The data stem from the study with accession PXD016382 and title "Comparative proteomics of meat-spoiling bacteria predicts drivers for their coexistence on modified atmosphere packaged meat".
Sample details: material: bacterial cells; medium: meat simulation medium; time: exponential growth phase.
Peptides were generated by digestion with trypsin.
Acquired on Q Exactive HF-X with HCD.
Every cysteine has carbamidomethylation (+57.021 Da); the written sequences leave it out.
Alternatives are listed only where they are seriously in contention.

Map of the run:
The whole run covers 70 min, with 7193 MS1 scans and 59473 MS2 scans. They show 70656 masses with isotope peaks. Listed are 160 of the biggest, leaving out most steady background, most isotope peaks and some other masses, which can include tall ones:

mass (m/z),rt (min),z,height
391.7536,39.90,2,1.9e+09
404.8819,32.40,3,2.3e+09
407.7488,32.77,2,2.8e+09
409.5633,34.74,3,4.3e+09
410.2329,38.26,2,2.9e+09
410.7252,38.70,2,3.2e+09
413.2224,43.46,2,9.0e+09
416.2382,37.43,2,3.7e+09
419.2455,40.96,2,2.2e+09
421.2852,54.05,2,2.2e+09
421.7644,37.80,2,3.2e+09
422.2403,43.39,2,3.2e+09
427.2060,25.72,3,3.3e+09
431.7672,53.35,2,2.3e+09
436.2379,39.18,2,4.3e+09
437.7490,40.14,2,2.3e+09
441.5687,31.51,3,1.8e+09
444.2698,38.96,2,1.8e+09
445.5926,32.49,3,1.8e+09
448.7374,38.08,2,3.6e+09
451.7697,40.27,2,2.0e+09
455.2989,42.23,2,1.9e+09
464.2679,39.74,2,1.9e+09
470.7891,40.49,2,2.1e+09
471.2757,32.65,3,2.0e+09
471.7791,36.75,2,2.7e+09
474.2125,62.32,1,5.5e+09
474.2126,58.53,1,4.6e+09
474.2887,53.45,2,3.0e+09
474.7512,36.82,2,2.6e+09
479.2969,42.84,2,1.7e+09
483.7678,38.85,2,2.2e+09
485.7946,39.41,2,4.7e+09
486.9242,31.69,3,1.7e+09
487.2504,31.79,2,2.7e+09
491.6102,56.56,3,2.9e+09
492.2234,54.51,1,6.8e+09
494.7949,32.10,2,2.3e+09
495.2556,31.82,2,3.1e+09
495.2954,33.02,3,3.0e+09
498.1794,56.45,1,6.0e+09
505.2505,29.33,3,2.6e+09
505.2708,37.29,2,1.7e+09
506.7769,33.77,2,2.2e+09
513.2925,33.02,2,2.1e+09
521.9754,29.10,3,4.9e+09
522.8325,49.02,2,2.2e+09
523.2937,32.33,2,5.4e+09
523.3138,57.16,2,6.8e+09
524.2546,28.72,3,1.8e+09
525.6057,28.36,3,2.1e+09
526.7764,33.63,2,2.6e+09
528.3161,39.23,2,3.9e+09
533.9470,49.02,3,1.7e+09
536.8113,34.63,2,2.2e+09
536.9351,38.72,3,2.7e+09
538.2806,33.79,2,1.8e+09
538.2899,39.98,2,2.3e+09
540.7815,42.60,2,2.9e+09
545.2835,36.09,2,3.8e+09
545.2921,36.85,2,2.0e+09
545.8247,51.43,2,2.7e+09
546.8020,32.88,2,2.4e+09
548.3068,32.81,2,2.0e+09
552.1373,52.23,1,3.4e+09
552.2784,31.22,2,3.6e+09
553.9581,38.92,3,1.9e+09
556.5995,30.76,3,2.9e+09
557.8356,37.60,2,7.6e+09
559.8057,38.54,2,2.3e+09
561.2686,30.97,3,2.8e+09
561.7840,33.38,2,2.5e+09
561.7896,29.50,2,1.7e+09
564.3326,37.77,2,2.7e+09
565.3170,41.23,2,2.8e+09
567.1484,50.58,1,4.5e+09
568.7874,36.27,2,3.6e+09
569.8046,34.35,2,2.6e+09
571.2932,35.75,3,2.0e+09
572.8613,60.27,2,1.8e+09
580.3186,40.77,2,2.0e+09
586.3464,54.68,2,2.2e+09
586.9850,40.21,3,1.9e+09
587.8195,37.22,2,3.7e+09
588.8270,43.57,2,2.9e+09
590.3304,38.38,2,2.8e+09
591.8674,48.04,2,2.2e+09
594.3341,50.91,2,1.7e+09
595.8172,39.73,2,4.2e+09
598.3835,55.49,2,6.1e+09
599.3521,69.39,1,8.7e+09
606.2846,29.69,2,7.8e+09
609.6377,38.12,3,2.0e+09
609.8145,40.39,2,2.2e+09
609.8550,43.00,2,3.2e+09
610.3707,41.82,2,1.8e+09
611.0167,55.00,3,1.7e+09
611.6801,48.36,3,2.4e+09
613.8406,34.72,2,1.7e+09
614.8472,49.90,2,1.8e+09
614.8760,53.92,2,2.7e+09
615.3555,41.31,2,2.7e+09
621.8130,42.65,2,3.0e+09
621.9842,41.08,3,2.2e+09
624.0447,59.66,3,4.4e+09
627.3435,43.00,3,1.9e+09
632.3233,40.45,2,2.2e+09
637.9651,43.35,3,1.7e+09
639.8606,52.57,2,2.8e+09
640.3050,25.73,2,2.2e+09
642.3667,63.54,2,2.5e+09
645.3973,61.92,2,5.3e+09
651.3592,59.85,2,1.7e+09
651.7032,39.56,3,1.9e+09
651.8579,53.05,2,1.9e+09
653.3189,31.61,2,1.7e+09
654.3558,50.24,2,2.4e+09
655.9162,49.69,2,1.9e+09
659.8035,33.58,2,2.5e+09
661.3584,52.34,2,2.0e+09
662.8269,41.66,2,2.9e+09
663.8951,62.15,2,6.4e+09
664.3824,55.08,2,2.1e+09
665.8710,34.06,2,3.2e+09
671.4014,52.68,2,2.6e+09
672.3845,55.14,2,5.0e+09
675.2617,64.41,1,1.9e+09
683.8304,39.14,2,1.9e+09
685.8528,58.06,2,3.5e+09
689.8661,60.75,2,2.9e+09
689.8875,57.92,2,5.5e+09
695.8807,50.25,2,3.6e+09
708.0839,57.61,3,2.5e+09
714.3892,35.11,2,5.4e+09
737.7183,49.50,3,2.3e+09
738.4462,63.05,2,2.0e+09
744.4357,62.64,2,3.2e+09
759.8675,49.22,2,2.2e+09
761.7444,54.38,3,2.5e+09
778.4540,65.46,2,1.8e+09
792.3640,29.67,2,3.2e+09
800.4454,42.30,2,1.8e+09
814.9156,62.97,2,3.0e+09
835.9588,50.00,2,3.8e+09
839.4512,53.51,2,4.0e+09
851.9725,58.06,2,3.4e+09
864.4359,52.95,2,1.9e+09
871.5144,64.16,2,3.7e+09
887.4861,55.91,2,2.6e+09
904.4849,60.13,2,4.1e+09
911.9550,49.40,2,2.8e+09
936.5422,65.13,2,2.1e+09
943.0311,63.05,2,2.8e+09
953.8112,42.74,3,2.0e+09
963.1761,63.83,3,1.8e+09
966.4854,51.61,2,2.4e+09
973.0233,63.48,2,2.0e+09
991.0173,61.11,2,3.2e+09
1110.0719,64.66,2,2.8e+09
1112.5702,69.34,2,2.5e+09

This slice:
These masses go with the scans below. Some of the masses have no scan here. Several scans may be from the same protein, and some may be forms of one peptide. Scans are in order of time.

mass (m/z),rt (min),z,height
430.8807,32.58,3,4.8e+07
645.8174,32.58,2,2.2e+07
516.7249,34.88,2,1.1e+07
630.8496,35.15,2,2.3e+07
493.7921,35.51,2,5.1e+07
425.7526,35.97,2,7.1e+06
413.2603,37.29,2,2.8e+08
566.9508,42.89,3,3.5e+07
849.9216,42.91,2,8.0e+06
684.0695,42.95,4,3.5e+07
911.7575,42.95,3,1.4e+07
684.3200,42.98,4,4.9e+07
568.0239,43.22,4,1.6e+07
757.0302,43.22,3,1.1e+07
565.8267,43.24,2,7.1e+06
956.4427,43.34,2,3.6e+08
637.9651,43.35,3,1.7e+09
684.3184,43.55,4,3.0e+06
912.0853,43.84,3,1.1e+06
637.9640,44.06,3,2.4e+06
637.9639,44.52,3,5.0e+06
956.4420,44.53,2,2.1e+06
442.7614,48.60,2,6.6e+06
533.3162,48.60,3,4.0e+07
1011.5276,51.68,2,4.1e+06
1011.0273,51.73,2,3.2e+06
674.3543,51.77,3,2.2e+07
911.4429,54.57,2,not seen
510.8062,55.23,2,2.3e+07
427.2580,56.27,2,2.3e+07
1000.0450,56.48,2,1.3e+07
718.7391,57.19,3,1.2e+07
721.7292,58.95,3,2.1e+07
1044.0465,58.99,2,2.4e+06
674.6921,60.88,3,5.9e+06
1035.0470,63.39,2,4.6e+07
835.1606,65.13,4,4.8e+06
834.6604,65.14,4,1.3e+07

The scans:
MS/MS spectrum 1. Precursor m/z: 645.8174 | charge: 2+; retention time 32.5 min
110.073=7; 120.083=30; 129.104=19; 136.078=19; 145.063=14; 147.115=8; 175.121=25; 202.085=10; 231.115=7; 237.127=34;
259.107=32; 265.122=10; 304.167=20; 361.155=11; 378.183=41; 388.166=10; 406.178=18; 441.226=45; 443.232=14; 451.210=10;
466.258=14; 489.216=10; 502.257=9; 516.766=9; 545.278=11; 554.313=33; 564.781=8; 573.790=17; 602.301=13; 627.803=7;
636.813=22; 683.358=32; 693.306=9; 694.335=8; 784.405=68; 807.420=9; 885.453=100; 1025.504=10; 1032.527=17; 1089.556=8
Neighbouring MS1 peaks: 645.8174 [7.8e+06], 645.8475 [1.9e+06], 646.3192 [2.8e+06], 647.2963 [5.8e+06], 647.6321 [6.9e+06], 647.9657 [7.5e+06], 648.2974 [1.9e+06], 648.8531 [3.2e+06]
Peptide matches:
1. SGGGFTTEIHER, very strong
Assignments: y1 175.121, y2 304.167, y3 441.226, y4 554.313, y5 683.358, y6 784.405, y7 885.453, y7^2 443.232, y8 1032.527, y8^2 516.766, y9 1089.556, y9^2 545.278, y10^2 573.790, y11^2 602.301, b2 145.063, b3 202.085, b4 259.107, b5 406.178, y10-18^2 564.781, b5-18 388.166, b6-18 489.216, a4 231.115, a5 378.183, precursor-18^2 636.813, imm(H) 110.073, imm(F) 120.083

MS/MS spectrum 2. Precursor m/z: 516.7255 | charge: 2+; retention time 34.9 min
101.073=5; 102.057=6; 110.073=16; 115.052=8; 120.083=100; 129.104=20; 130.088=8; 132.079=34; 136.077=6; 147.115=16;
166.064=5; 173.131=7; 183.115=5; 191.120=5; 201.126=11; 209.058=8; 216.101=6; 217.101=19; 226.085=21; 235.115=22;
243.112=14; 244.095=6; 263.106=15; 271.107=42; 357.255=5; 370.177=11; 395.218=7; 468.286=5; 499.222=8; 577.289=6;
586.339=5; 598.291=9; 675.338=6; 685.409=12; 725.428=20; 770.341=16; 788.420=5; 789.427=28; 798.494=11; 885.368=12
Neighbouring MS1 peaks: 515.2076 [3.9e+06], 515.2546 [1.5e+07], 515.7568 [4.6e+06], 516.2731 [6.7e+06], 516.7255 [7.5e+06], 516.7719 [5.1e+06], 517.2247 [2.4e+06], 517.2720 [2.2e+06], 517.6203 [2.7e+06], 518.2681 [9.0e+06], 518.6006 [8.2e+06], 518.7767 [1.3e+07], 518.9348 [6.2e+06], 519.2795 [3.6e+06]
Peptide matches:
1. FDGDVEVHD, very strong
Assignments: y2 271.107, y3 370.177, y4 499.222, y5 598.291, y7 770.341, y8 885.368, b2 263.106, imm(E) 102.057, imm(H) 110.073, imm(F) 120.083

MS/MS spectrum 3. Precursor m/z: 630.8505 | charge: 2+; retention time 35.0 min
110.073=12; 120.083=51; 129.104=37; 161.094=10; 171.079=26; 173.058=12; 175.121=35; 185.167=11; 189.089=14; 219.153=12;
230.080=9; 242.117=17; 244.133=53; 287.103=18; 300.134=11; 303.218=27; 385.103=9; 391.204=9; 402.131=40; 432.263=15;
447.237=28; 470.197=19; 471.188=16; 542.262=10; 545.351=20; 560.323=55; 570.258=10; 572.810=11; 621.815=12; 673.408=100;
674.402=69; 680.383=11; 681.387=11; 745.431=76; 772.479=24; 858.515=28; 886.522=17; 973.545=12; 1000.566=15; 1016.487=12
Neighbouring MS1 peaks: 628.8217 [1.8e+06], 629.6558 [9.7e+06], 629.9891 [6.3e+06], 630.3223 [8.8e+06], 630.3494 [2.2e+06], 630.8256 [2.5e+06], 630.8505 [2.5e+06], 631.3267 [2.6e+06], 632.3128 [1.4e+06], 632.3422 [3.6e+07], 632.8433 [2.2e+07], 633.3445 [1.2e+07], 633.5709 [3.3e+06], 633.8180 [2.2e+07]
Peptide matches:
1. STANNVIINTGR picked at isotope +1, very strong
Assignments: y1 175.121, y4 447.237, y5 560.323, y6 673.408, y7 772.479, y8 886.522, y9 1000.566, b2 189.089, b2-18 171.079, b3-18 242.117, b5-17 471.188, b6-17 570.258, a2 161.094, internal ANN 300.134

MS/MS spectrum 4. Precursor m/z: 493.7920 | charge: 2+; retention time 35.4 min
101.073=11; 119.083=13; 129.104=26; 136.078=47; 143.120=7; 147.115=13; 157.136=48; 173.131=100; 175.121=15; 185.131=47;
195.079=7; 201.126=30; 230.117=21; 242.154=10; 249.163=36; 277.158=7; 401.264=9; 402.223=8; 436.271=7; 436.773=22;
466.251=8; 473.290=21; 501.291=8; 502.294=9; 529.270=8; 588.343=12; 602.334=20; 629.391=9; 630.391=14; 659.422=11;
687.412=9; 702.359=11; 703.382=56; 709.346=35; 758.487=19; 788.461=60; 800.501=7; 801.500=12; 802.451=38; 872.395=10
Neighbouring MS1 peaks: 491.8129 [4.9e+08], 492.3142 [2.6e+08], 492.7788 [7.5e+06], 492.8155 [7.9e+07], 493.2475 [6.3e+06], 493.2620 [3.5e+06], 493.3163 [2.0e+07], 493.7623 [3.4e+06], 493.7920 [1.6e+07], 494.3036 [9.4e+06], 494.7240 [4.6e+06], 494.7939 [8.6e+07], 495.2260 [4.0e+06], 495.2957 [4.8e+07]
Peptide matches:
1. ALVTEGIQR, very strong
Assignments: y1 175.121, y4 473.290, y5 602.334, y6 703.382, y7 802.451, b2 185.131, a2 157.136, imm(Q) 101.073

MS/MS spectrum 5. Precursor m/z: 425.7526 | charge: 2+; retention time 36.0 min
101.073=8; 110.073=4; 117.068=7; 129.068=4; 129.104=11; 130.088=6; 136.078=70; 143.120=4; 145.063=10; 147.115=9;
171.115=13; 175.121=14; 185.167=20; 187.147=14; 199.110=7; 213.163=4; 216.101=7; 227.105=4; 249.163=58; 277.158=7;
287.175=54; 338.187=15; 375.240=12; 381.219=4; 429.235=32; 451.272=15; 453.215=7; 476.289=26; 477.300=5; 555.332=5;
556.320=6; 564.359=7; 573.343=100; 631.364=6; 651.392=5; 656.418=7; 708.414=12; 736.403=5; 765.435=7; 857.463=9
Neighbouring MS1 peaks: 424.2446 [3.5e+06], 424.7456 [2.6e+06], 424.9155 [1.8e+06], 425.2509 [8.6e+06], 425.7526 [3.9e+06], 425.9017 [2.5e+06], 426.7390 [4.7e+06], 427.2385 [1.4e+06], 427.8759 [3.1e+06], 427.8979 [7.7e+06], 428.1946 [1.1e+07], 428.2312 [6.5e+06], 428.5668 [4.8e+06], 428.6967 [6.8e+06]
Peptide matches:
1. LYPTSIR picked at isotope +1, very strong
Assignments: y1 175.121, y3 375.240, y4 476.289, y5 573.343, y5^2 287.175, y6 736.403, b2 277.158, y5-18 555.332, y5-17 556.320, a2 249.163, internal PT-28 171.115, internal PT 199.110, imm(Y) 136.078

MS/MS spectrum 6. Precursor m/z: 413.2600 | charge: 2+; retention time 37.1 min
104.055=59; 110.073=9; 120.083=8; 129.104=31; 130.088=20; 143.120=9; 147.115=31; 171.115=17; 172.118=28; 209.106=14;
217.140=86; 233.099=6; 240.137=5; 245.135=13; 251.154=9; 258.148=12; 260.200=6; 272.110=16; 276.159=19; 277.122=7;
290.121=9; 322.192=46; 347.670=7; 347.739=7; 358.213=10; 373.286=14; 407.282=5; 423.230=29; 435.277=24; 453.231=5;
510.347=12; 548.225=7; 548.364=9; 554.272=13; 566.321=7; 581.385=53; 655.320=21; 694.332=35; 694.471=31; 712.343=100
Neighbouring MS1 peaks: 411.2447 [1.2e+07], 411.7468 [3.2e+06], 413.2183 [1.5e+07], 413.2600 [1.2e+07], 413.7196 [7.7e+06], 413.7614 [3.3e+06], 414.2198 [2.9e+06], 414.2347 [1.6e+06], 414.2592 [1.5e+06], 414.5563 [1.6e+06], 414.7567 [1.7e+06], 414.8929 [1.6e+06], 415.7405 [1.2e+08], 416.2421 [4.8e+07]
Peptide matches:
1. MLAHLLK, very strong
Assignments: y1 147.115, y2 260.200, y3 373.286, y4 510.347, y5 581.385, y6 694.471, y6^2 347.739, b2 245.135, b4 453.231, b5 566.321, y1-18 129.104, y1-17 130.088, a2 217.140, internal AH 209.106, internal HL 251.154, internal LAH 322.192, internal LAHL 435.277, imm(M) 104.055, imm(H) 110.073
Likely also present: IGTMFEK, charge 2, m/z 413.22; its peaks: b2 171.115, y2 276.159, y3 423.230, y4 554.272, y5 655.320, y6 712.343

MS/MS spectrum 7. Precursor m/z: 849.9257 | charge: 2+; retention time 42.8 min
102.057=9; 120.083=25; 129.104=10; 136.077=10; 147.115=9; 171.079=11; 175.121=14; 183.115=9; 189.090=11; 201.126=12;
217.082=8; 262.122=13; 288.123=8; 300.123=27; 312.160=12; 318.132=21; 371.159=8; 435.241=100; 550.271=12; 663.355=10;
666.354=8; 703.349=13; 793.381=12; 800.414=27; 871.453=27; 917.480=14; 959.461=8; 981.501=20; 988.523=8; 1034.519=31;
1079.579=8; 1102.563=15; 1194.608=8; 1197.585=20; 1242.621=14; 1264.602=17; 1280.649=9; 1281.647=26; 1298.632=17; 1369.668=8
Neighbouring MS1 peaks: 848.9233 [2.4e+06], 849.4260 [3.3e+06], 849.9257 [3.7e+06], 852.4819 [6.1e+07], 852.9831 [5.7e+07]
Peptide matches:
1. ISEATYYAHLDPYR, very strong
Assignments: y1 175.121, y3 435.241, y4 550.271, y5 663.355, y6 800.414, y7 871.453, y8 1034.519, y9 1197.585, y10 1298.632, y11 1369.668, y13^2 793.381, b2 201.126, b11 1264.602, b2-18 183.115, b3-18 312.160, internal SEA 288.123, imm(E) 102.057, imm(Y) 136.077
Likely also present: YSESMNATILDENGR, charge 2, m/z 850.40; its peaks: y6 703.349, y8 917.480, y9 988.523, y10 1102.563

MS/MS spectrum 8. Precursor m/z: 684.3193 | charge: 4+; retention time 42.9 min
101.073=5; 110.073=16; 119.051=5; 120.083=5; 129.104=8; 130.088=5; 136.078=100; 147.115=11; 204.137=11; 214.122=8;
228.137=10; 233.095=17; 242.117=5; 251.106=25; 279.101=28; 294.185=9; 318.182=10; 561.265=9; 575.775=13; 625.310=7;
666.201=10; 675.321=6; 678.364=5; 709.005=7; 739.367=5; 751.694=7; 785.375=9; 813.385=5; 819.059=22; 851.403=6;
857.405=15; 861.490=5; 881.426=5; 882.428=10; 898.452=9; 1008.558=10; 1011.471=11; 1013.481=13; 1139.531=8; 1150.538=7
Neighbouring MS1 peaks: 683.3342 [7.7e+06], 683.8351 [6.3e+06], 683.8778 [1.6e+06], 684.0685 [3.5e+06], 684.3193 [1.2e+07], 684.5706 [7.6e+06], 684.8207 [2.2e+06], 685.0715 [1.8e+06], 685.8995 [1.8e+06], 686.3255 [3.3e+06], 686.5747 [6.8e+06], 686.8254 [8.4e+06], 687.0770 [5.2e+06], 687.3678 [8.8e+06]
Peptide matches:
1. YDTTQGRFDGDVEVHDGYFNVNGK picked at isotope +1, very strong
Assignments: y1 147.115, y2 204.137, y3 318.182, y6 678.364, y8 898.452, y9 1013.481, y10 1150.538, y10^2 575.775, y11^2 625.310, y13^2 739.367, y19^3 709.005, y20^3 751.694, y21^3 785.375, y22^3 819.059, y23^3 857.405, b2 279.101, y1-18 129.104, y1-17 130.088, y8-17 881.426, a2 251.106, internal NV 214.122, imm(Q) 101.073, imm(H) 110.073, imm(F) 120.083, imm(Y) 136.078, y8-17 iso1 882.428

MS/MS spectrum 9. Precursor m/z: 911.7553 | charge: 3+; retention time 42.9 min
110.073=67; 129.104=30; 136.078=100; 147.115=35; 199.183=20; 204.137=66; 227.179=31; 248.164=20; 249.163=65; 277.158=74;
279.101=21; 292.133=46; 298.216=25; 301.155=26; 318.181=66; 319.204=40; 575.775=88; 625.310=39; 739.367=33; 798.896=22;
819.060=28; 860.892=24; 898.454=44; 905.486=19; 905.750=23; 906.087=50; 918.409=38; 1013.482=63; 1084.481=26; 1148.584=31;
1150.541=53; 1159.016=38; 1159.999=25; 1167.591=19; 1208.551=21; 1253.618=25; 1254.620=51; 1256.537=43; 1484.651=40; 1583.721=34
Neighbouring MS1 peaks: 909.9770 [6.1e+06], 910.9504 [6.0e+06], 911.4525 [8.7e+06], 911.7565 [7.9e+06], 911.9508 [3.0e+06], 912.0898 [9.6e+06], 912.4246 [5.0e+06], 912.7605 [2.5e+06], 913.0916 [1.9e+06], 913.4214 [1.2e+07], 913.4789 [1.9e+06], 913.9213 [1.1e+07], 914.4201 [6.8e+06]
Peptide matches:
1. YDTTQGRFDGDVEVHDGYFNVNGK, strong
Assignments: y1 147.115, y2 204.137, y3 318.181, y8 898.454, y9 1013.482, y10 1150.541, y10^2 575.775, y11^2 625.310, y13^2 739.367, y22^3 819.060, b2 279.101, b9 1084.481, b11 1256.537, b13 1484.651, b14 1583.721, b15^2 860.892, b16^2 918.409, b20^2 1159.016, b21^2 1208.551, y1-18 129.104, y3-17 301.155, precursor-18^3 905.750, precursor-17^3 906.087, imm(H) 110.073, imm(Y) 136.078

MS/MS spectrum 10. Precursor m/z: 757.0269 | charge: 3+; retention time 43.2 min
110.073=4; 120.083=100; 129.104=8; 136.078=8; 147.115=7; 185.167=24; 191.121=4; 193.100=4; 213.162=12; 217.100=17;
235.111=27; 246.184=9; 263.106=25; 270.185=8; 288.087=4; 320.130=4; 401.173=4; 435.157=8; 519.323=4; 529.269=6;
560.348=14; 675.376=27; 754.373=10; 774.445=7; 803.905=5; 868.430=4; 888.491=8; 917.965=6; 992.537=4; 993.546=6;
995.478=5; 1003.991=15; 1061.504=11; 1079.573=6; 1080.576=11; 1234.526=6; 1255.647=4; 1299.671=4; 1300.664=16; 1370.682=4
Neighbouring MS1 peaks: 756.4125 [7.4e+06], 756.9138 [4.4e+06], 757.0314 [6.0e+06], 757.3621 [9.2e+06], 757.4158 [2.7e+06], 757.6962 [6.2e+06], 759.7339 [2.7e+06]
Peptide matches:
1. FDGDVEVHDGYFNVN[Deamidated]GKEVK, very strong
Assignments: y1 147.115, y2 246.184, y5 560.348, y6 675.376, y7 774.445, y8 888.491, y11 1255.647, y12 1370.682, y13^2 754.373, y14^2 803.905, y15^2 868.430, y16^2 917.965, y18^2 1003.991, y19^2 1061.504, b2 263.106, b3 320.130, b4 435.157, b11 1234.526, y1-18 129.104, y18-17^2 995.478, a2 235.111, internal DGD 288.087, internal GDVE 401.173, imm(H) 110.073, imm(F) 120.083, imm(Y) 136.078

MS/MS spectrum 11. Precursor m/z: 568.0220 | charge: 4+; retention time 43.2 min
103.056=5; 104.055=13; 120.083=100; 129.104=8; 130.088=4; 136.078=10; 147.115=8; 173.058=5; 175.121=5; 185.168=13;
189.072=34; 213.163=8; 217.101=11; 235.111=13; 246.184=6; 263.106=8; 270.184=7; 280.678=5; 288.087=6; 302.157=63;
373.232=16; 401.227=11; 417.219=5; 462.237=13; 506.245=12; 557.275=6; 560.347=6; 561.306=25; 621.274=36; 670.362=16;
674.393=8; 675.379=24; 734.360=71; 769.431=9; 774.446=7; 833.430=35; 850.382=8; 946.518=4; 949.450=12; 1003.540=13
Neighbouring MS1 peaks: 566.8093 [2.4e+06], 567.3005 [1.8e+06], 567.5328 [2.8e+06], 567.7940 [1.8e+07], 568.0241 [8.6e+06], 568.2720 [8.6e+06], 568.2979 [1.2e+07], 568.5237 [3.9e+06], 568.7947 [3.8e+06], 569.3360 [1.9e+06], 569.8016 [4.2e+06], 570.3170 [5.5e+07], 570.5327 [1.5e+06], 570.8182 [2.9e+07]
Same neutral mass as scan 10, in a different charge state and at about the same time. Shared peaks include that scan's b2, y1, y2, y5, y6 and y7.
Peptide matches:
1. FDGDVEVHDGYFNVN[Deamidated]GKEVK, strong
Assignments: y1 147.115, y2 246.184, y5 560.347, y5^2 280.678, y6 675.379, y7 774.446, b2 263.106, y1-18 129.104, y1-17 130.088, a2 235.111, internal DGD 288.087, imm(F) 120.083, imm(Y) 136.078

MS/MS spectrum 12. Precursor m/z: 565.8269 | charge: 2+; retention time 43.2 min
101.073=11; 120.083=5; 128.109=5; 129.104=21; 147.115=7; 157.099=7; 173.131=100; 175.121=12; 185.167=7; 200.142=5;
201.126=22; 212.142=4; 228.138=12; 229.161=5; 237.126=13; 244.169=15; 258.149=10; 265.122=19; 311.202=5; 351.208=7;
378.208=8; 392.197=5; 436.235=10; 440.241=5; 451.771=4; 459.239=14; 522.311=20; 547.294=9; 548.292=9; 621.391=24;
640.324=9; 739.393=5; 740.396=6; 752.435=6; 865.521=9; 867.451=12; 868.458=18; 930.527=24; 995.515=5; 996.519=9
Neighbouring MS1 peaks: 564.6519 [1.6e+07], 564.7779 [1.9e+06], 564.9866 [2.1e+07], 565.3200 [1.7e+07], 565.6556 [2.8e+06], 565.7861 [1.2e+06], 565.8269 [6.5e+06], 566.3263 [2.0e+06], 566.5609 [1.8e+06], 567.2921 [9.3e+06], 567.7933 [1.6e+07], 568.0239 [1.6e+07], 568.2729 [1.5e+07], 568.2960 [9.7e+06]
Peptide matches:
1. TVKVGIN[Ammonia-loss]GFGR, very weak
Assignments: y1 175.121, y4 436.235, y9 930.527, b2 201.126, b8 752.435, a2 173.131, imm(F) 120.083

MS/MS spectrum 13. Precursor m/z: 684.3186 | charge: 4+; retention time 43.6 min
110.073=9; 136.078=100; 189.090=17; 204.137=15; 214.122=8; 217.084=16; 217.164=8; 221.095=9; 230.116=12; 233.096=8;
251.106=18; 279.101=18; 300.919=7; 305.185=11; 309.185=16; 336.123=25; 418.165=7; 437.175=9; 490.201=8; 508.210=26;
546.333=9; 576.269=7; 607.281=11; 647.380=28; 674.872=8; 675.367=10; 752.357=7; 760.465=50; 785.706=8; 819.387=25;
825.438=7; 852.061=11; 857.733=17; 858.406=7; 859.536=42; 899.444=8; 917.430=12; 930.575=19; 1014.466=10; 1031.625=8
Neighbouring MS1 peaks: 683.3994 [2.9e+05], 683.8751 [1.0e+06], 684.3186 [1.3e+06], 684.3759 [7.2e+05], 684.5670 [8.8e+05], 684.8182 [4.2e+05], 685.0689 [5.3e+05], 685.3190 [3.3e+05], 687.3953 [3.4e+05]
Against scan 9, the neutral mass is about 1.00 Da heavier. The peaks in common include that scan's b2 and y2. Shifted by that mass, divided by the ion's charge: that scan's y8 to 899.444, y9 to 1014.466, y10^2 to 576.269, y22^3 to 819.387.
Peptide matches:
1. YDTTQGRFDGDVEVHDGYFNVN[Deamidated]GK, moderate
2. YDTTQGRFDGDVEVHDGYFN[Deamidated]VNGK, very weak
These differ only in where the modification sits.
Assignments (first sequence): y2 204.137, y8 899.444, y9 1014.466, y10^2 576.269, y21^3 785.706, y22^3 819.387, y23^3 857.733, b2 279.101, a2 251.106, internal DGY 336.123, imm(H) 110.073, imm(Y) 136.078

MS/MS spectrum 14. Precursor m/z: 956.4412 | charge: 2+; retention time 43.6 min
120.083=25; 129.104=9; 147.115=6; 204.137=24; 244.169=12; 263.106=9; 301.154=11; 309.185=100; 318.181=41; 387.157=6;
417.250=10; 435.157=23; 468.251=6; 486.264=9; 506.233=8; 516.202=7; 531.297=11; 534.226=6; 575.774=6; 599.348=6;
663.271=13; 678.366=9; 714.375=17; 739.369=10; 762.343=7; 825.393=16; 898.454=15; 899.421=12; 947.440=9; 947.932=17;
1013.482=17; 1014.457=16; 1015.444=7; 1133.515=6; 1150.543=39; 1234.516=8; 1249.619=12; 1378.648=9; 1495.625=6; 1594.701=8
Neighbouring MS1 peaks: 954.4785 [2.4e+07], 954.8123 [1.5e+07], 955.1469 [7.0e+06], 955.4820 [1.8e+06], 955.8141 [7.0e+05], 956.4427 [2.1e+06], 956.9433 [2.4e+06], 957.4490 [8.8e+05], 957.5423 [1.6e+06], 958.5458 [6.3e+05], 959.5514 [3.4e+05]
Against scan 9, this peptide measures about 821.38 Da lighter. The peaks in common include that scan's y1, y2, y3, y8, y9, y10, y10^2 and y13^2. Moved by the same mass: scan 9's b9 to 263.106 (b2 here), b11 to 435.157 (b4 here), b13 to 663.271 (b6 here), b14 to 762.343 (b7 here).
Peptide matches:
1. FDGDVEVHDGYFNVNGK, very strong
Assignments: y1 147.115, y2 204.137, y3 318.181, y4 417.250, y5 531.297, y6 678.366, y8 898.454, y9 1013.482, y10 1150.543, y10^2 575.774, y11 1249.619, y12 1378.648, y13^2 739.369, y15^2 825.393, b2 263.106, b4 435.157, b5 534.226, b6 663.271, b7 762.343, b11 1234.516, b13 1495.625, b14 1594.701, y1-18 129.104, y3-17 301.154, y10-17 1133.515, a5 506.233, precursor-18^2 947.440, precursor-17^2 947.932, internal DGDV 387.157, imm(F) 120.083

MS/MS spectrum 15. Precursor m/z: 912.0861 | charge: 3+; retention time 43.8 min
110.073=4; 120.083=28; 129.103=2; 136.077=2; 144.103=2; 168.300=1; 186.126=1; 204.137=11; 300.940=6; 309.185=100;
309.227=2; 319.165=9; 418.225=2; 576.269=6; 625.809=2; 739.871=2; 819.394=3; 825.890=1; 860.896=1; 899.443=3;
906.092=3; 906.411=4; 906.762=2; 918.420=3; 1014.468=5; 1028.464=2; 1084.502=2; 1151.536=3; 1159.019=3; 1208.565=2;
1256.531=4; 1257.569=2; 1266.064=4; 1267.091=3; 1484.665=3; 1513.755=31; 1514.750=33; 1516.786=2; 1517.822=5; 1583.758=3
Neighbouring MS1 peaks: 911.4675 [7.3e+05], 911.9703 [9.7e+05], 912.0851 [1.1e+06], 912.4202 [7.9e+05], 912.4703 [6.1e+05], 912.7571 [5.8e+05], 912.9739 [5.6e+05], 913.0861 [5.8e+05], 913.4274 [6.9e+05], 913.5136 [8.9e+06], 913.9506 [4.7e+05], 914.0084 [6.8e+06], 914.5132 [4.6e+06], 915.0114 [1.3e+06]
Compared with scan 9, the neutral mass is about 0.99 Da heavier. The peaks in common include that scan's b9, b11, b13, b15^2, b16^2, b20^2, b21^2 and y2. Shifted by that mass, divided by the ion's charge: scan 9's y3 to 319.165, y8 to 899.443, y9 to 1014.468, y10 to 1151.536, y10^2 to 576.269.
Peptide matches:
1. YDTTQGRFDGDVEVHDGYFNVN[Deamidated]GK, strong
Assignments: y2 204.137, y3 319.165, y8 899.443, y9 1014.468, y10 1151.536, y10^2 576.269, y11^2 625.809, y13^2 739.871, y15^2 825.890, b9 1084.502, b11 1256.531, b13 1484.665, b15^2 860.896, b16^2 918.420, b18^2 1028.464, b20^2 1159.019, b21^2 1208.565, b22^2 1266.064, y1-18 129.103, y2-18 186.126, b22-17^2 1257.569, precursor-18^3 906.092, precursor-17^3 906.411, imm(H) 110.073, imm(F) 120.083, imm(Y) 136.077

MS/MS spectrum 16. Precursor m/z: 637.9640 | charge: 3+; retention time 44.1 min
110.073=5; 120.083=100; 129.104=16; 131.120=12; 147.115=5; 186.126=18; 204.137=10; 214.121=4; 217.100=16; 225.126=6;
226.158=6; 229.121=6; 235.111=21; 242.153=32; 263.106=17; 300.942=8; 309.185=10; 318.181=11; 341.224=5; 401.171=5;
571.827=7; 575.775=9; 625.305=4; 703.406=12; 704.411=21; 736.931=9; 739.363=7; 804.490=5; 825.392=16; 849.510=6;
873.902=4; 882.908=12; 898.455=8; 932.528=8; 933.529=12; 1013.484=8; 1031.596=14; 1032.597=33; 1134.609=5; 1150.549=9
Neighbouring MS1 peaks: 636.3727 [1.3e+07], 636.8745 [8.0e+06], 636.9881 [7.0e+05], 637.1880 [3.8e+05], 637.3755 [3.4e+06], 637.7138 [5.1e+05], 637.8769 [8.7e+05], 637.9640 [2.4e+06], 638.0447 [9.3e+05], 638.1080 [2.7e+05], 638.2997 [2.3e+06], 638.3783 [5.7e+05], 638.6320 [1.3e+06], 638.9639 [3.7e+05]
Same neutral mass as scan 14, in a different charge state and at about the same time. The peaks in common include scan 14's y2, y3, y8, y9, y10, y10^2, y13^2 and y15^2.
Peptide matches:
1. FDGDVEVHDGYFNVNGK, very strong
Assignments: y1 147.115, y2 204.137, y3 318.181, y8 898.455, y9 1013.484, y10 1150.549, y10^2 575.775, y11^2 625.305, y13^2 739.363, y15^2 825.392, y16^2 882.908, b2 263.106, y1-18 129.104, y2-18 186.126, y16-18^2 873.902, a2 235.111, internal NV 214.121, internal VE 229.121, internal GDVE 401.171, imm(H) 110.073, imm(F) 120.083

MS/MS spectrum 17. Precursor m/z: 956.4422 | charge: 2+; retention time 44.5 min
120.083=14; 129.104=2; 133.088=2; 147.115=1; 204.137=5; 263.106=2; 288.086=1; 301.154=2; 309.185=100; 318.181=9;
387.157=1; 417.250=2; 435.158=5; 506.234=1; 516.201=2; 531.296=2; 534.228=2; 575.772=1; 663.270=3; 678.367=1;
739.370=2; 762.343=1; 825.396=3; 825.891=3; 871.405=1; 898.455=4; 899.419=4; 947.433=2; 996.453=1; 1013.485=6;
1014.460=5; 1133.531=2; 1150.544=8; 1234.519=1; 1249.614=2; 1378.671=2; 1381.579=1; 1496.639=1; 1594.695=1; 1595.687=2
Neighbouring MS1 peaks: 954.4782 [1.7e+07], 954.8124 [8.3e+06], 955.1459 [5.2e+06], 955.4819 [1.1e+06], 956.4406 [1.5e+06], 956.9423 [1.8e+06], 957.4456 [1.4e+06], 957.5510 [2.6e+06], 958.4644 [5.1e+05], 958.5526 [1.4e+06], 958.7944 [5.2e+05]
Same neutral mass as scan 16, in a different charge state and at about the same time. Recurring here: scan 16's y2, y3, y8, y9, y10, y10^2, y13^2 and y15^2.
Peptide matches:
1. FDGDVEVHDGYFNVNGK, very strong
Assignments: y1 147.115, y2 204.137, y3 318.181, y4 417.250, y5 531.296, y6 678.367, y8 898.455, y9 1013.485, y10 1150.544, y10^2 575.772, y11 1249.614, y13^2 739.370, y15^2 825.396, b2 263.106, b4 435.158, b5 534.228, b6 663.270, b7 762.343, b11 1234.519, b12 1381.579, b14 1594.695, y1-18 129.104, y3-17 301.154, y9-17 996.453, a5 506.234, precursor-18^2 947.433, internal DGD 288.086, internal DGDV 387.157, imm(F) 120.083, y15^2 iso1 825.891, b14 iso1 1595.687

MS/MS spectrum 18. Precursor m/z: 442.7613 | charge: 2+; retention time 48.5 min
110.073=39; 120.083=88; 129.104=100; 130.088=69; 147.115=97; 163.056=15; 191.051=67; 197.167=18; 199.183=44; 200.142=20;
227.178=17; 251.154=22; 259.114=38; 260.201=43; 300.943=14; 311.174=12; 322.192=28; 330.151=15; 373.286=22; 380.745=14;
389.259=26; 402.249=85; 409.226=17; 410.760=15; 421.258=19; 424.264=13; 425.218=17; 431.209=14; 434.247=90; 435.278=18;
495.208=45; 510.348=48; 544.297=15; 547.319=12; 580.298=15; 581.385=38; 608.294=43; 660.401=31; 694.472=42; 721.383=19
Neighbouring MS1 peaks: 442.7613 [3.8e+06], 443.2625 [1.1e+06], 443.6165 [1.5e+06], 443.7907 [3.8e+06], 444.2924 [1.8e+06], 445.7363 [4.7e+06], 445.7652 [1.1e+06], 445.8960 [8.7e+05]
Compared with scan 6, the neutral mass is about 59.00 Da heavier. Recurring here: scan 6's y1, y2, y3, y4, y5 and y6.
Peptide matches:
1. [Carbamyl]-M[Oxidation]LAHLLK, strong
Assignments: y1 147.115, y2 260.201, y3 373.286, y4 510.348, y5 581.385, y6 694.472, b1 191.051, y1-18 129.104, y1-17 130.088, b3-64 311.174, a1 163.056, precursor-64^2 410.760, precursor-17^2 434.247, internal LL-28 199.183, internal LL 227.178, internal HL 251.154, internal LAH 322.192, internal LAHL 435.278, imm(H) 110.073

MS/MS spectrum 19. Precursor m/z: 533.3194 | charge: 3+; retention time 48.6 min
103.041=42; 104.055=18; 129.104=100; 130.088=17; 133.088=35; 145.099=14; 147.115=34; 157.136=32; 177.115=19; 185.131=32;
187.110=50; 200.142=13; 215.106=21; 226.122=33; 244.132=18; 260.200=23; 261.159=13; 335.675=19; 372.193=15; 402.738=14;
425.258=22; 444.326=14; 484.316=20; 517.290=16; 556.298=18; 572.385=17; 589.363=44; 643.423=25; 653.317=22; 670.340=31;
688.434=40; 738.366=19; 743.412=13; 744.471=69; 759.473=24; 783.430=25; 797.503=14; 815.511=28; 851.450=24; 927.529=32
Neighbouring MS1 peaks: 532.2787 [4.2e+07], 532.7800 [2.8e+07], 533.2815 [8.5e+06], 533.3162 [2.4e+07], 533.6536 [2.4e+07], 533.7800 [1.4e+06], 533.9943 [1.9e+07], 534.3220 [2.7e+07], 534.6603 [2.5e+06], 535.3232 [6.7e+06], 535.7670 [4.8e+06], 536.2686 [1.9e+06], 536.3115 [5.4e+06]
Peptide matches:
1. KAPQMNLATAQAILK, strong
Assignments: y1 147.115, y2 260.200, y4 444.326, y5 572.385, y6 643.423, y7 744.471, y8 815.511, b2 200.142, b4 425.258, b5 556.298, b6 670.340, b6^2 335.675, b7 783.430, y1-18 129.104, y1-17 130.088, y8-18 797.503, b6-17 653.317, internal ATA-18 226.122, internal ATA 244.132, internal ATAQ 372.193, imm(M) 104.055
Likely also present: KLLEPGTTAVTELVK, charge 3, m/z 533.66; its peaks: b4 484.316, y5 589.363, y6 688.434, y7 759.473

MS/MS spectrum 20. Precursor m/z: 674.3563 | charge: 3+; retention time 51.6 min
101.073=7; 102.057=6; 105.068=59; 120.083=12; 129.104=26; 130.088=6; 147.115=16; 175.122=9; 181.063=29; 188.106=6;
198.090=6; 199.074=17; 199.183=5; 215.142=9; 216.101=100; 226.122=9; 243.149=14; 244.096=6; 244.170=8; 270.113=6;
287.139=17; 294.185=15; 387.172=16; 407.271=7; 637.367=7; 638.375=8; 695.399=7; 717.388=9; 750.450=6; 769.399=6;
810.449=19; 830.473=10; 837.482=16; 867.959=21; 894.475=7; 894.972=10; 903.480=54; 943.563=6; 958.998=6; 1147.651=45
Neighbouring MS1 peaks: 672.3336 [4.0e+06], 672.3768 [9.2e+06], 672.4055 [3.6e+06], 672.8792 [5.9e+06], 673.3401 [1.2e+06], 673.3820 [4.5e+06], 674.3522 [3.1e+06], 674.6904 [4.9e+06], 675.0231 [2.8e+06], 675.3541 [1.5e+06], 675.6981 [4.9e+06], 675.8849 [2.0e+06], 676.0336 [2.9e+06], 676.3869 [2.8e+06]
Peptide matches:
1. SQADTENKPNVSLTELFK, very strong
Assignments: y1 147.115, y2 294.185, y3 407.271, y5 637.367, y6 750.450, y7 837.482, y10 1147.651, y11^2 638.375, y12^2 695.399, y14^2 810.449, y15^2 867.959, y16^2 903.480, b2 216.101, b3 287.139, y1-18 129.104, y1-17 130.088, y16-18^2 894.475, y16-17^2 894.972, y17-17^2 958.998, b2-18 198.090, b2-17 199.074, b3-17 270.113, a2 188.106, internal LT 215.142, internal NK 243.149, internal EN 244.096, imm(Q) 101.073, imm(E) 102.057, imm(F) 120.083

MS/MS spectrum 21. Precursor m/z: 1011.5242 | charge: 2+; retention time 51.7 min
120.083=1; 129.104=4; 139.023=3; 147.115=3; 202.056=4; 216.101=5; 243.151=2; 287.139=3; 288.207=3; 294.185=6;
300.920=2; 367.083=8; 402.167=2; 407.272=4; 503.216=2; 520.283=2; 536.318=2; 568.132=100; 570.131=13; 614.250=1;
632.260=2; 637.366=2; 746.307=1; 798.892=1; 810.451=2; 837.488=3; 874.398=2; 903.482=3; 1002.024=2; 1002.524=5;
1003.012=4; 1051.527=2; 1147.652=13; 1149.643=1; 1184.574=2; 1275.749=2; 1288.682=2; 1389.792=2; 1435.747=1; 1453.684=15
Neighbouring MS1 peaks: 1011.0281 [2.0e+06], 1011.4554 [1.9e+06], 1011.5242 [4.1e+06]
Peptide matches:
1. SQADTENKPNVSLTELFK picked at isotope +1, very strong
Assignments: y1 147.115, y2 294.185, y3 407.272, y4 536.318, y5 637.366, y7 837.488, y10 1147.652, y11 1275.749, y12 1389.792, y14^2 810.451, y16^2 903.482, b2 216.101, b3 287.139, b4 402.167, b5 503.216, b6 632.260, b7 746.307, b8 874.398, b11 1184.574, y1-18 129.104, b6-18 614.250, b15-18^2 798.892, precursor-18^2 1002.024, precursor-17^2 1002.524, imm(F) 120.083

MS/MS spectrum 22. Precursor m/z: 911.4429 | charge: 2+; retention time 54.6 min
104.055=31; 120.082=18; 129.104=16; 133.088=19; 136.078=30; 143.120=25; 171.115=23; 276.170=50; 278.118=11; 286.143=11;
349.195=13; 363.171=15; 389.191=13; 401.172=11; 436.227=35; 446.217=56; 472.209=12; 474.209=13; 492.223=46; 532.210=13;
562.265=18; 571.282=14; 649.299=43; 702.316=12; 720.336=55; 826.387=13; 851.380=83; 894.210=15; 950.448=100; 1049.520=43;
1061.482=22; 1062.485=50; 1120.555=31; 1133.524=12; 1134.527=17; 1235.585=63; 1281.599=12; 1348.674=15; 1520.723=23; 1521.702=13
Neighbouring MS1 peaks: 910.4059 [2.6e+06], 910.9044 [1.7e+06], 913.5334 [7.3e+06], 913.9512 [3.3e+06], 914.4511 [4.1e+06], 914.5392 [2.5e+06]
Peptide matches:
1. GIMN[Deamidated]GIDAVVMASGNDTR, very strong
Assignments: y2 276.170, y5 562.265, y6 649.299, y7 720.336, y8 851.380, y9 950.448, y10 1049.520, y11 1120.555, y12 1235.585, y13 1348.674, y15 1520.723, y16^2 826.387, b2 171.115, b5 474.209, b7 702.316, a2 143.120, internal N[Deamidated]GI 286.143, internal VMAS 389.191, internal N[Deamidated]GID 401.172, imm(M) 104.055

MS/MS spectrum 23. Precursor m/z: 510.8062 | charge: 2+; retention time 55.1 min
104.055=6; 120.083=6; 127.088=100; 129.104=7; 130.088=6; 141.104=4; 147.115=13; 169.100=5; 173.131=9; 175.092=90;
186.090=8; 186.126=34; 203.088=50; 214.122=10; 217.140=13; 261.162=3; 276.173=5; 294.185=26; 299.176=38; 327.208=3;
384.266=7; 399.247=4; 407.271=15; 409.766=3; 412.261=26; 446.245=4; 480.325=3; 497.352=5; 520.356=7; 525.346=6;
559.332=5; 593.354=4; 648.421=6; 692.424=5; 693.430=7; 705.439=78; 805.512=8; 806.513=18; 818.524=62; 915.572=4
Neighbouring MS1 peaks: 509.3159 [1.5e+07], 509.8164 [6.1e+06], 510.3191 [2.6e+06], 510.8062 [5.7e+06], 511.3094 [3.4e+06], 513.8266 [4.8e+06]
Peptide matches:
1. AMIGQLIFK, very strong
Assignments: y1 147.115, y2 294.185, y3 407.271, y4 520.356, y5 648.421, y6 705.439, y7 818.524, y7^2 409.766, b2 203.088, y1-18 129.104, y1-17 130.088, y2-18 276.173, a2 175.092, internal GQ 186.090, internal IF 261.162, internal IGQ 299.176, internal IGQL 412.261, imm(M) 104.055, imm(F) 120.083

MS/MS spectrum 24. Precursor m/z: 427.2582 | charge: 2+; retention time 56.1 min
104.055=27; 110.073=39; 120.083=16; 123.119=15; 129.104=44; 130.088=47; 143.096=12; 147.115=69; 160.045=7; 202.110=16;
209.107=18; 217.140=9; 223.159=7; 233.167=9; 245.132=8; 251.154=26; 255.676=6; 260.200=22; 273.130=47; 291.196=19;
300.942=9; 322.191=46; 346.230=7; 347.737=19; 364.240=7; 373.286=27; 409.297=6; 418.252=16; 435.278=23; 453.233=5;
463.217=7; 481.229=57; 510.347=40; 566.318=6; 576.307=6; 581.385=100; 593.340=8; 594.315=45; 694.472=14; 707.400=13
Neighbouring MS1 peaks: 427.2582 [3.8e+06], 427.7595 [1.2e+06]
Relative to scan 6, the neutral mass is about 28.00 Da heavier. Shared peaks include scan 6's y1, y2, y3, y4, y5, y6 and y6^2. Moved by the same mass: scan 6's b2 to 273.130, b4 to 481.229, b5 to 594.315.
Peptide matches:
1. [Formyl]-MLAHLLK, strong
Assignments: y1 147.115, y2 260.200, y3 373.286, y4 510.347, y4^2 255.676, y5 581.385, y5^2 291.196, y6 694.472, y6^2 347.737, b1 160.045, b2 273.130, b4 481.229, b5 594.315, b6 707.400, y1-18 129.104, y1-17 130.088, b4-18 463.217, b5-18 576.307, a4 453.233, a5 566.318, precursor-18^2 418.252, internal AH 209.107, internal HL-28 223.159, internal HL 251.154, internal LAH 322.191, internal HLL 364.240, internal LAHL 435.278, imm(M) 104.055, imm(H) 110.073

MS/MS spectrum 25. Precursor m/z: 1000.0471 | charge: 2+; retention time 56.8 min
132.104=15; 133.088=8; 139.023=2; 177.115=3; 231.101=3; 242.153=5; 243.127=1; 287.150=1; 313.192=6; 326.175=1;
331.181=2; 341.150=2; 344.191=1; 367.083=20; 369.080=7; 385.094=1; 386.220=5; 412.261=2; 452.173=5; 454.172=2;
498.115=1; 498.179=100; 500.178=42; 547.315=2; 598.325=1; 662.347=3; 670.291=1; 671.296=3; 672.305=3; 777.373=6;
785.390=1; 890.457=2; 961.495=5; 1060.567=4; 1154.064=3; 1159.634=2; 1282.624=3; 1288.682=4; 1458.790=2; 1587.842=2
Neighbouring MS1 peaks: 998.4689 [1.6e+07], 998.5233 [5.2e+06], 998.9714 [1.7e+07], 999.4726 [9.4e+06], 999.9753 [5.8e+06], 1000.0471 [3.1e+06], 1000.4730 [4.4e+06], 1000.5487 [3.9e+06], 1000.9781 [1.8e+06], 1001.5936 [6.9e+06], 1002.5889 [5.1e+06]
Peptide matches:
1. IQAVEGIEVVAIN[Deamidated]DLTDAK, very strong
Assignments: y5 547.315, y6 662.347, y7 777.373, y8 890.457, y9 961.495, y10 1060.567, y11 1159.634, y12 1288.682, y14 1458.790, y15 1587.842, b2 242.153, b3 313.192, b4 412.261, b6 598.325

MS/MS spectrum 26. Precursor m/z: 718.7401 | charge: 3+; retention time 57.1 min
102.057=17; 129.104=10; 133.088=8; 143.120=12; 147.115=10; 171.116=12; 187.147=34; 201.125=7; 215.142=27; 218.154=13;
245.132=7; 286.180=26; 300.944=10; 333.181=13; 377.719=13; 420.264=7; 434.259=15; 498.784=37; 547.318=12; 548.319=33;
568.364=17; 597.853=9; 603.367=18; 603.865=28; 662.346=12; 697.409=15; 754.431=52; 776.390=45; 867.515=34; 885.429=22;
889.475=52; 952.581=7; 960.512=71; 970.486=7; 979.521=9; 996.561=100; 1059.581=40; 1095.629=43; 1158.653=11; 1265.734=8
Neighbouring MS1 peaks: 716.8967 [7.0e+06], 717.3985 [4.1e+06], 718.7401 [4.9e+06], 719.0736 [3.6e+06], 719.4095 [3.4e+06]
Peptide matches:
1. RIQAVEGIEVVAINDLTDAK, very strong
Assignments: y1 147.115, y2 218.154, y3 333.181, y5 547.318, y6 662.346, y7 776.390, y8 889.475, y9 960.512, y10 1059.581, y11 1158.653, b5 568.364, b6 697.409, b7 754.431, b7^2 377.719, b8 867.515, b8^2 434.259, b9 996.561, b9^2 498.784, b10 1095.629, b10^2 548.319, b11^2 597.853, b12 1265.734, y1-18 129.104, y2-17 201.125, internal AV-28 143.120, internal AV 171.116, internal LT-28 187.147, internal LT 215.142, imm(E) 102.057

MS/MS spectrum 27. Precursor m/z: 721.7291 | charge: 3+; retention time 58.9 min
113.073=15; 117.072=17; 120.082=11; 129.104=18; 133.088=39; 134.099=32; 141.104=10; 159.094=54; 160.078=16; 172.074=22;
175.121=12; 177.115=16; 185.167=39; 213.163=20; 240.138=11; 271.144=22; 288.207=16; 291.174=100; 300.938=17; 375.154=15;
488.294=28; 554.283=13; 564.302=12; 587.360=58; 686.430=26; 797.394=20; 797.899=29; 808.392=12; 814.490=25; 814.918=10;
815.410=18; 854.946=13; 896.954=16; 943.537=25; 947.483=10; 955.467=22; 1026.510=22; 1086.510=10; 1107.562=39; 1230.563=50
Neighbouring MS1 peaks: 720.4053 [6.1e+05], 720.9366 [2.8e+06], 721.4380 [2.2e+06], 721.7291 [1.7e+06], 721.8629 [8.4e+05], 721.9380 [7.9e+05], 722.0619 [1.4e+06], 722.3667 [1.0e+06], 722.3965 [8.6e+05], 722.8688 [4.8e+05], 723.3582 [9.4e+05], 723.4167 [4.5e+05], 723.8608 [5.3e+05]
Peptide matches:
1. ALAIHAGATGDEIEQVVAELR, strong
Assignments: y1 175.121, y2 288.207, y4 488.294, y5 587.360, y6 686.430, y7 814.490, y8 943.537, b12 1107.562, b12^2 554.283

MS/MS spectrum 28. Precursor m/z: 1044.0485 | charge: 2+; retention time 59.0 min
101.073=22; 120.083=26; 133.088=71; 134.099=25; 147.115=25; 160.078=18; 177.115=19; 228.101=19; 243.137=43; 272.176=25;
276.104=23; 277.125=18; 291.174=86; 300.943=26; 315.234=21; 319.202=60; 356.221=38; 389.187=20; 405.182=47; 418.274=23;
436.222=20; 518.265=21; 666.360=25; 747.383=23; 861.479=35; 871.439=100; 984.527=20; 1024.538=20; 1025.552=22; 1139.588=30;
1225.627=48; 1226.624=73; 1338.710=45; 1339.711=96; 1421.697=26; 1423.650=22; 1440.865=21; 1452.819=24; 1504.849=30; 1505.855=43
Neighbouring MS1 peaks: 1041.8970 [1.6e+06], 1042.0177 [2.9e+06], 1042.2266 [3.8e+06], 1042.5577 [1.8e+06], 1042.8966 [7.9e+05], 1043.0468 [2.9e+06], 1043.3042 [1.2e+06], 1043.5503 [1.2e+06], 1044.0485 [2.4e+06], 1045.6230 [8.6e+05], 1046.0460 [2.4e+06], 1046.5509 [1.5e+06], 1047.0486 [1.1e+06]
Peptide matches:
1. GSTLM[Oxidation]QILSNYGDASLVTAK picked at isotope +2, strong
Assignments: y1 147.115, y3 319.202, y4 418.274, y9 861.479, y10 1024.538, y12 1225.627, y13 1338.710, b7 747.383, b3-18 228.101, imm(Q) 101.073, y12 iso1 1226.624, y13 iso1 1339.711

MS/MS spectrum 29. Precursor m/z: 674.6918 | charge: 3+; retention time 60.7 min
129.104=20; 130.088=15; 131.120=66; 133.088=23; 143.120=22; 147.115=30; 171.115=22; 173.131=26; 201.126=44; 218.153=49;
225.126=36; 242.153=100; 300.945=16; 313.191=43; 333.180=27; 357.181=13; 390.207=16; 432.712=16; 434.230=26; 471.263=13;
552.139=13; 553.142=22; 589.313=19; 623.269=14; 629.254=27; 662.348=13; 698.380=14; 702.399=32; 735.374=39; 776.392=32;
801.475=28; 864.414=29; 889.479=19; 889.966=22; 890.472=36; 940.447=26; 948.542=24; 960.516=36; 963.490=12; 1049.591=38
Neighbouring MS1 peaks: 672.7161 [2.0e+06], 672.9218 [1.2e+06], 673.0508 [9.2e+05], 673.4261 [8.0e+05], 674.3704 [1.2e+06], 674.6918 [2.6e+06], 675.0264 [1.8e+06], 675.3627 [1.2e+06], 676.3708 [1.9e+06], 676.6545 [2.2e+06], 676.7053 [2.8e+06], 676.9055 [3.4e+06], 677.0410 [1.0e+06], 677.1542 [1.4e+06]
Compared with scan 25, the neutral mass is about 22.97 Da heavier. The peaks in common include scan 25's b2, b3 and y6.
Peptide matches:
1. IQAVEGIEVVAINDLTDAK plus an aluminium ion in place of three protons (+23.958 Da), site not determined, strong
Assignments: y1 147.115, y2 218.153, y3 333.180, y4 434.230, y6 662.348, y7 776.392, y8 889.479, y9 960.516, b2 242.153, b3 313.191, b7 735.374, b8 864.414, b9 963.490, y1-18 129.104, y1-17 130.088, y2-17 201.126, b2-17 225.126, internal AV-28 143.120, internal AV 171.115

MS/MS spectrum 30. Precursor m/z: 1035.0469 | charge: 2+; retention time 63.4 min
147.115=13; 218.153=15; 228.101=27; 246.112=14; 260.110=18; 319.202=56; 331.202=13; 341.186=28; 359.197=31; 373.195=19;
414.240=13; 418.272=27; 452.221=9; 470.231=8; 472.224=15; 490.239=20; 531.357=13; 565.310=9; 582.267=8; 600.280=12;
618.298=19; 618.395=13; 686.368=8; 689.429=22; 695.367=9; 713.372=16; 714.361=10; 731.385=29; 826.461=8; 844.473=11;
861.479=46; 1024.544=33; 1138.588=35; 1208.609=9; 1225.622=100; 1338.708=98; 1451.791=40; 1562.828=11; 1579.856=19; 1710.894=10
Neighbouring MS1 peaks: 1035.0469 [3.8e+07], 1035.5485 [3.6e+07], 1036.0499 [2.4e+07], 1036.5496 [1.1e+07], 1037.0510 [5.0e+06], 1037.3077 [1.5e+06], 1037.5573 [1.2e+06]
Peptide matches:
1. GSTLMQILSNYGDASLVTAK, very strong
Assignments: y1 147.115, y2 218.153, y3 319.202, y4 418.272, y5 531.357, y6 618.395, y7 689.429, y9 861.479, y10 1024.544, y11 1138.588, y12 1225.622, y13 1338.708, y14 1451.791, y15 1579.856, y16 1710.894, b3 246.112, b4 359.197, b5 490.239, b6 618.298, b7 731.385, b8 844.473, b11 1208.609, y15-17 1562.828, b3-18 228.101, b4-18 341.186, b5-18 472.224, b7-18 713.372, b7-17 714.361, b8-18 826.461, a4 331.202, internal MQ 260.110, internal LMQ 373.195

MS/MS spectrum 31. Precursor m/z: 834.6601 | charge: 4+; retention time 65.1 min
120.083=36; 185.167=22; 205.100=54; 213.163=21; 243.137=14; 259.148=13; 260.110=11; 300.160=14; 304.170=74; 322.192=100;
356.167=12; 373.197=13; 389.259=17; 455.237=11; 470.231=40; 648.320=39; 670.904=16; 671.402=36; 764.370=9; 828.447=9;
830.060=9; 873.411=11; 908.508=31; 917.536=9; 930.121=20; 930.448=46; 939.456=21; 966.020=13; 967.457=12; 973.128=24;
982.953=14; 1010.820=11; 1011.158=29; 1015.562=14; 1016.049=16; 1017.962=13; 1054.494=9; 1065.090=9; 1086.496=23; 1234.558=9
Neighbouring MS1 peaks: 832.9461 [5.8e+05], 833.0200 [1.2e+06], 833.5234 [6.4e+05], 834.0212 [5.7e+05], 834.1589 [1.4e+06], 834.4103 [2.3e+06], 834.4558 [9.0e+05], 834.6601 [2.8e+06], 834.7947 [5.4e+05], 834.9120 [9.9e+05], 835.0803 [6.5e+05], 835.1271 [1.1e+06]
Peptide matches:
1. FGVVEGLM[Oxidation]TTIHAYTGDQMTLDGPHPGGDFR, strong
Assignments: y2 322.192, y6 648.320, y9 939.456, y9^2 470.231, y14^2 764.370, y19^2 1017.962, y20^2 1086.496, b2 205.100, b3 304.170, b30^3 1054.494, internal QM 260.110, internal EGL 300.160, imm(F) 120.083

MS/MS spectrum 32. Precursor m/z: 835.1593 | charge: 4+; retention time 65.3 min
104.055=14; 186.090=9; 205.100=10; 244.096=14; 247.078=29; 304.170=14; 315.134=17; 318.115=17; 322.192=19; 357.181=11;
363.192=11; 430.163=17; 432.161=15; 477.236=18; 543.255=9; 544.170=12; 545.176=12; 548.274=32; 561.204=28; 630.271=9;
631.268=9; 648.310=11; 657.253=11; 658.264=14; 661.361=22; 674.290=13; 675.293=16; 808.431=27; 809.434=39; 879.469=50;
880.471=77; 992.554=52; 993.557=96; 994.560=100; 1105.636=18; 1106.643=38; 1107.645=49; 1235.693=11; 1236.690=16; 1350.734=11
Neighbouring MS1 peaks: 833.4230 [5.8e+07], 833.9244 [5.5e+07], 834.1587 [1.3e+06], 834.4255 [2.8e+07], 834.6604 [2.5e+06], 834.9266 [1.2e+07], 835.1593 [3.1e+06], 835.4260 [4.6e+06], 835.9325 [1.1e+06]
Peptide matches: no confident match

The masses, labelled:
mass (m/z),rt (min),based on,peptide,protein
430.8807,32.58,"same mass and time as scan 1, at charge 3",SGGGFTTEIHER,3-hydroxy-3-methylglutaryl coenzyme A reductase (A0A7Z8G4N7)
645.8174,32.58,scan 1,SGGGFTTEIHER,3-hydroxy-3-methylglutaryl coenzyme A reductase (A0A7Z8G4N7)
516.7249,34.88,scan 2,FDGDVEVHD,gap
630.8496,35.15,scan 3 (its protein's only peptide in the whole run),STANNVIINTGR picked at isotope +1,MFS transporter (A0AAW8R845) (rests on one peptide)
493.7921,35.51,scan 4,ALVTEGIQR,3-hydroxy-3-methylglutaryl coenzyme A reductase (A0A7Z8G4N7)
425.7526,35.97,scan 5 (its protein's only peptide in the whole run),LYPTSIR picked at isotope +1,MFS transporter (A0AAW8R845) (rests on one peptide)
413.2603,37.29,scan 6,MLAHLLK,gap
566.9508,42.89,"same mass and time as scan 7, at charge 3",ISEATYYAHLDPYR,3-hydroxy-3-methylglutaryl coenzyme A reductase (A0A7Z8G4N7)
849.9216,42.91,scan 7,ISEATYYAHLDPYR,3-hydroxy-3-methylglutaryl coenzyme A reductase (A0A7Z8G4N7)
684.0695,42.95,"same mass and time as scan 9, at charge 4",YDTTQGRFDGDVEVHDGYFNVNGK,gap
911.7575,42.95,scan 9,YDTTQGRFDGDVEVHDGYFNVNGK,gap
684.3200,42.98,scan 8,YDTTQGRFDGDVEVHDGYFNVNGK picked at isotope +1,gap
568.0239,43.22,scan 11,FDGDVEVHDGYFNVN[Deamidated]GKEVK,gap
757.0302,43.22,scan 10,FDGDVEVHDGYFNVN[Deamidated]GKEVK,gap
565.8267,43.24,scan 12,TVKVGIN[Ammonia-loss]GFGR (only a guess),"gap, if the peptide is right"
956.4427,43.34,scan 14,FDGDVEVHDGYFNVNGK,gap
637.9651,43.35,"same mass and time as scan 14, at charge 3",FDGDVEVHDGYFNVNGK,gap
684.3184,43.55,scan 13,YDTTQGRFDGDVEVHDGYFNVN[Deamidated]GK (uncertain),"gap, if the peptide is right"
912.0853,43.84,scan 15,YDTTQGRFDGDVEVHDGYFNVN[Deamidated]GK,gap
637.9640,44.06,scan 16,FDGDVEVHDGYFNVNGK,gap
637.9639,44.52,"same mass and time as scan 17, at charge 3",FDGDVEVHDGYFNVNGK,gap
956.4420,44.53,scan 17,FDGDVEVHDGYFNVNGK,gap
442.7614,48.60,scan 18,[Carbamyl]-M[Oxidation]LAHLLK,gap
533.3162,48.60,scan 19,KAPQMNLATAQAILK,3-hydroxy-3-methylglutaryl coenzyme A reductase (A0A7Z8G4N7)
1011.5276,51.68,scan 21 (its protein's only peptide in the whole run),SQADTENKPNVSLTELFK picked at isotope +1,MFS transporter (A0AAW8R845) (rests on one peptide)
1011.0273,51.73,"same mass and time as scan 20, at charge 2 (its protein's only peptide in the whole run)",SQADTENKPNVSLTELFK,MFS transporter (A0AAW8R845) (rests on one peptide)
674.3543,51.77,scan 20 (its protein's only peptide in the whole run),SQADTENKPNVSLTELFK,MFS transporter (A0AAW8R845) (rests on one peptide)
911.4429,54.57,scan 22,GIMN[Deamidated]GIDAVVMASGNDTR,3-hydroxy-3-methylglutaryl coenzyme A reductase (A0A7Z8G4N7)
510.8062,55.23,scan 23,AMIGQLIFK,3-hydroxy-3-methylglutaryl coenzyme A reductase (A0A7Z8G4N7)
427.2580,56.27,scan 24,[Formyl]-MLAHLLK,gap
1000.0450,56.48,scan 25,IQAVEGIEVVAIN[Deamidated]DLTDAK,gap
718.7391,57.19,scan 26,RIQAVEGIEVVAINDLTDAK,gap
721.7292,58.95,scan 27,ALAIHAGATGDEIEQVVAELR,3-hydroxy-3-methylglutaryl coenzyme A reductase (A0A7Z8G4N7)
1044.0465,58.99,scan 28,GSTLM[Oxidation]QILSNYGDASLVTAK picked at isotope +2,3-hydroxy-3-methylglutaryl coenzyme A reductase (A0A7Z8G4N7)
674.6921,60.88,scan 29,"IQAVEGIEVVAINDLTDAK, carrying an aluminium ion in place of three protons (+23.958 Da) at an undetermined site",gap
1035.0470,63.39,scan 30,GSTLMQILSNYGDASLVTAK,3-hydroxy-3-methylglutaryl coenzyme A reductase (A0A7Z8G4N7)
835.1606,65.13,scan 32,not assigned,-
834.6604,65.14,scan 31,FGVVEGLM[Oxidation]TTIHAYTGDQMTLDGPHPGGDFR,a variant or close relative of gap

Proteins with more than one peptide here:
- Scans 1, 4, 7, 19, 22, 23, 27, 28 and 30: 8 peptides of 3-hydroxy-3-methylglutaryl coenzyme A reductase (CKN69_05810, A0A7Z8G4N7). These scans cover residues 97-117, 206-225, 247-260, 267-284, 370-378 and 387-422 of its 425 residues.
- Scans 2, 6, 8, 9, 10, 11, 14, 15, 16, 17, 18, 24, 25, 26, 29 and 31: 8 peptides of Glyceraldehyde-3-phosphate dehydrogenase (gap, A0A2R7ZY66) or of its close relatives. Scans 12 and 13 may belong here too.
- Scans 3, 5, 20 and 21: 3 peptides of MFS transporter (MX635_01580, A0AAW8R845). These scans cover residues 201-218 and 341-359 of its 413 residues.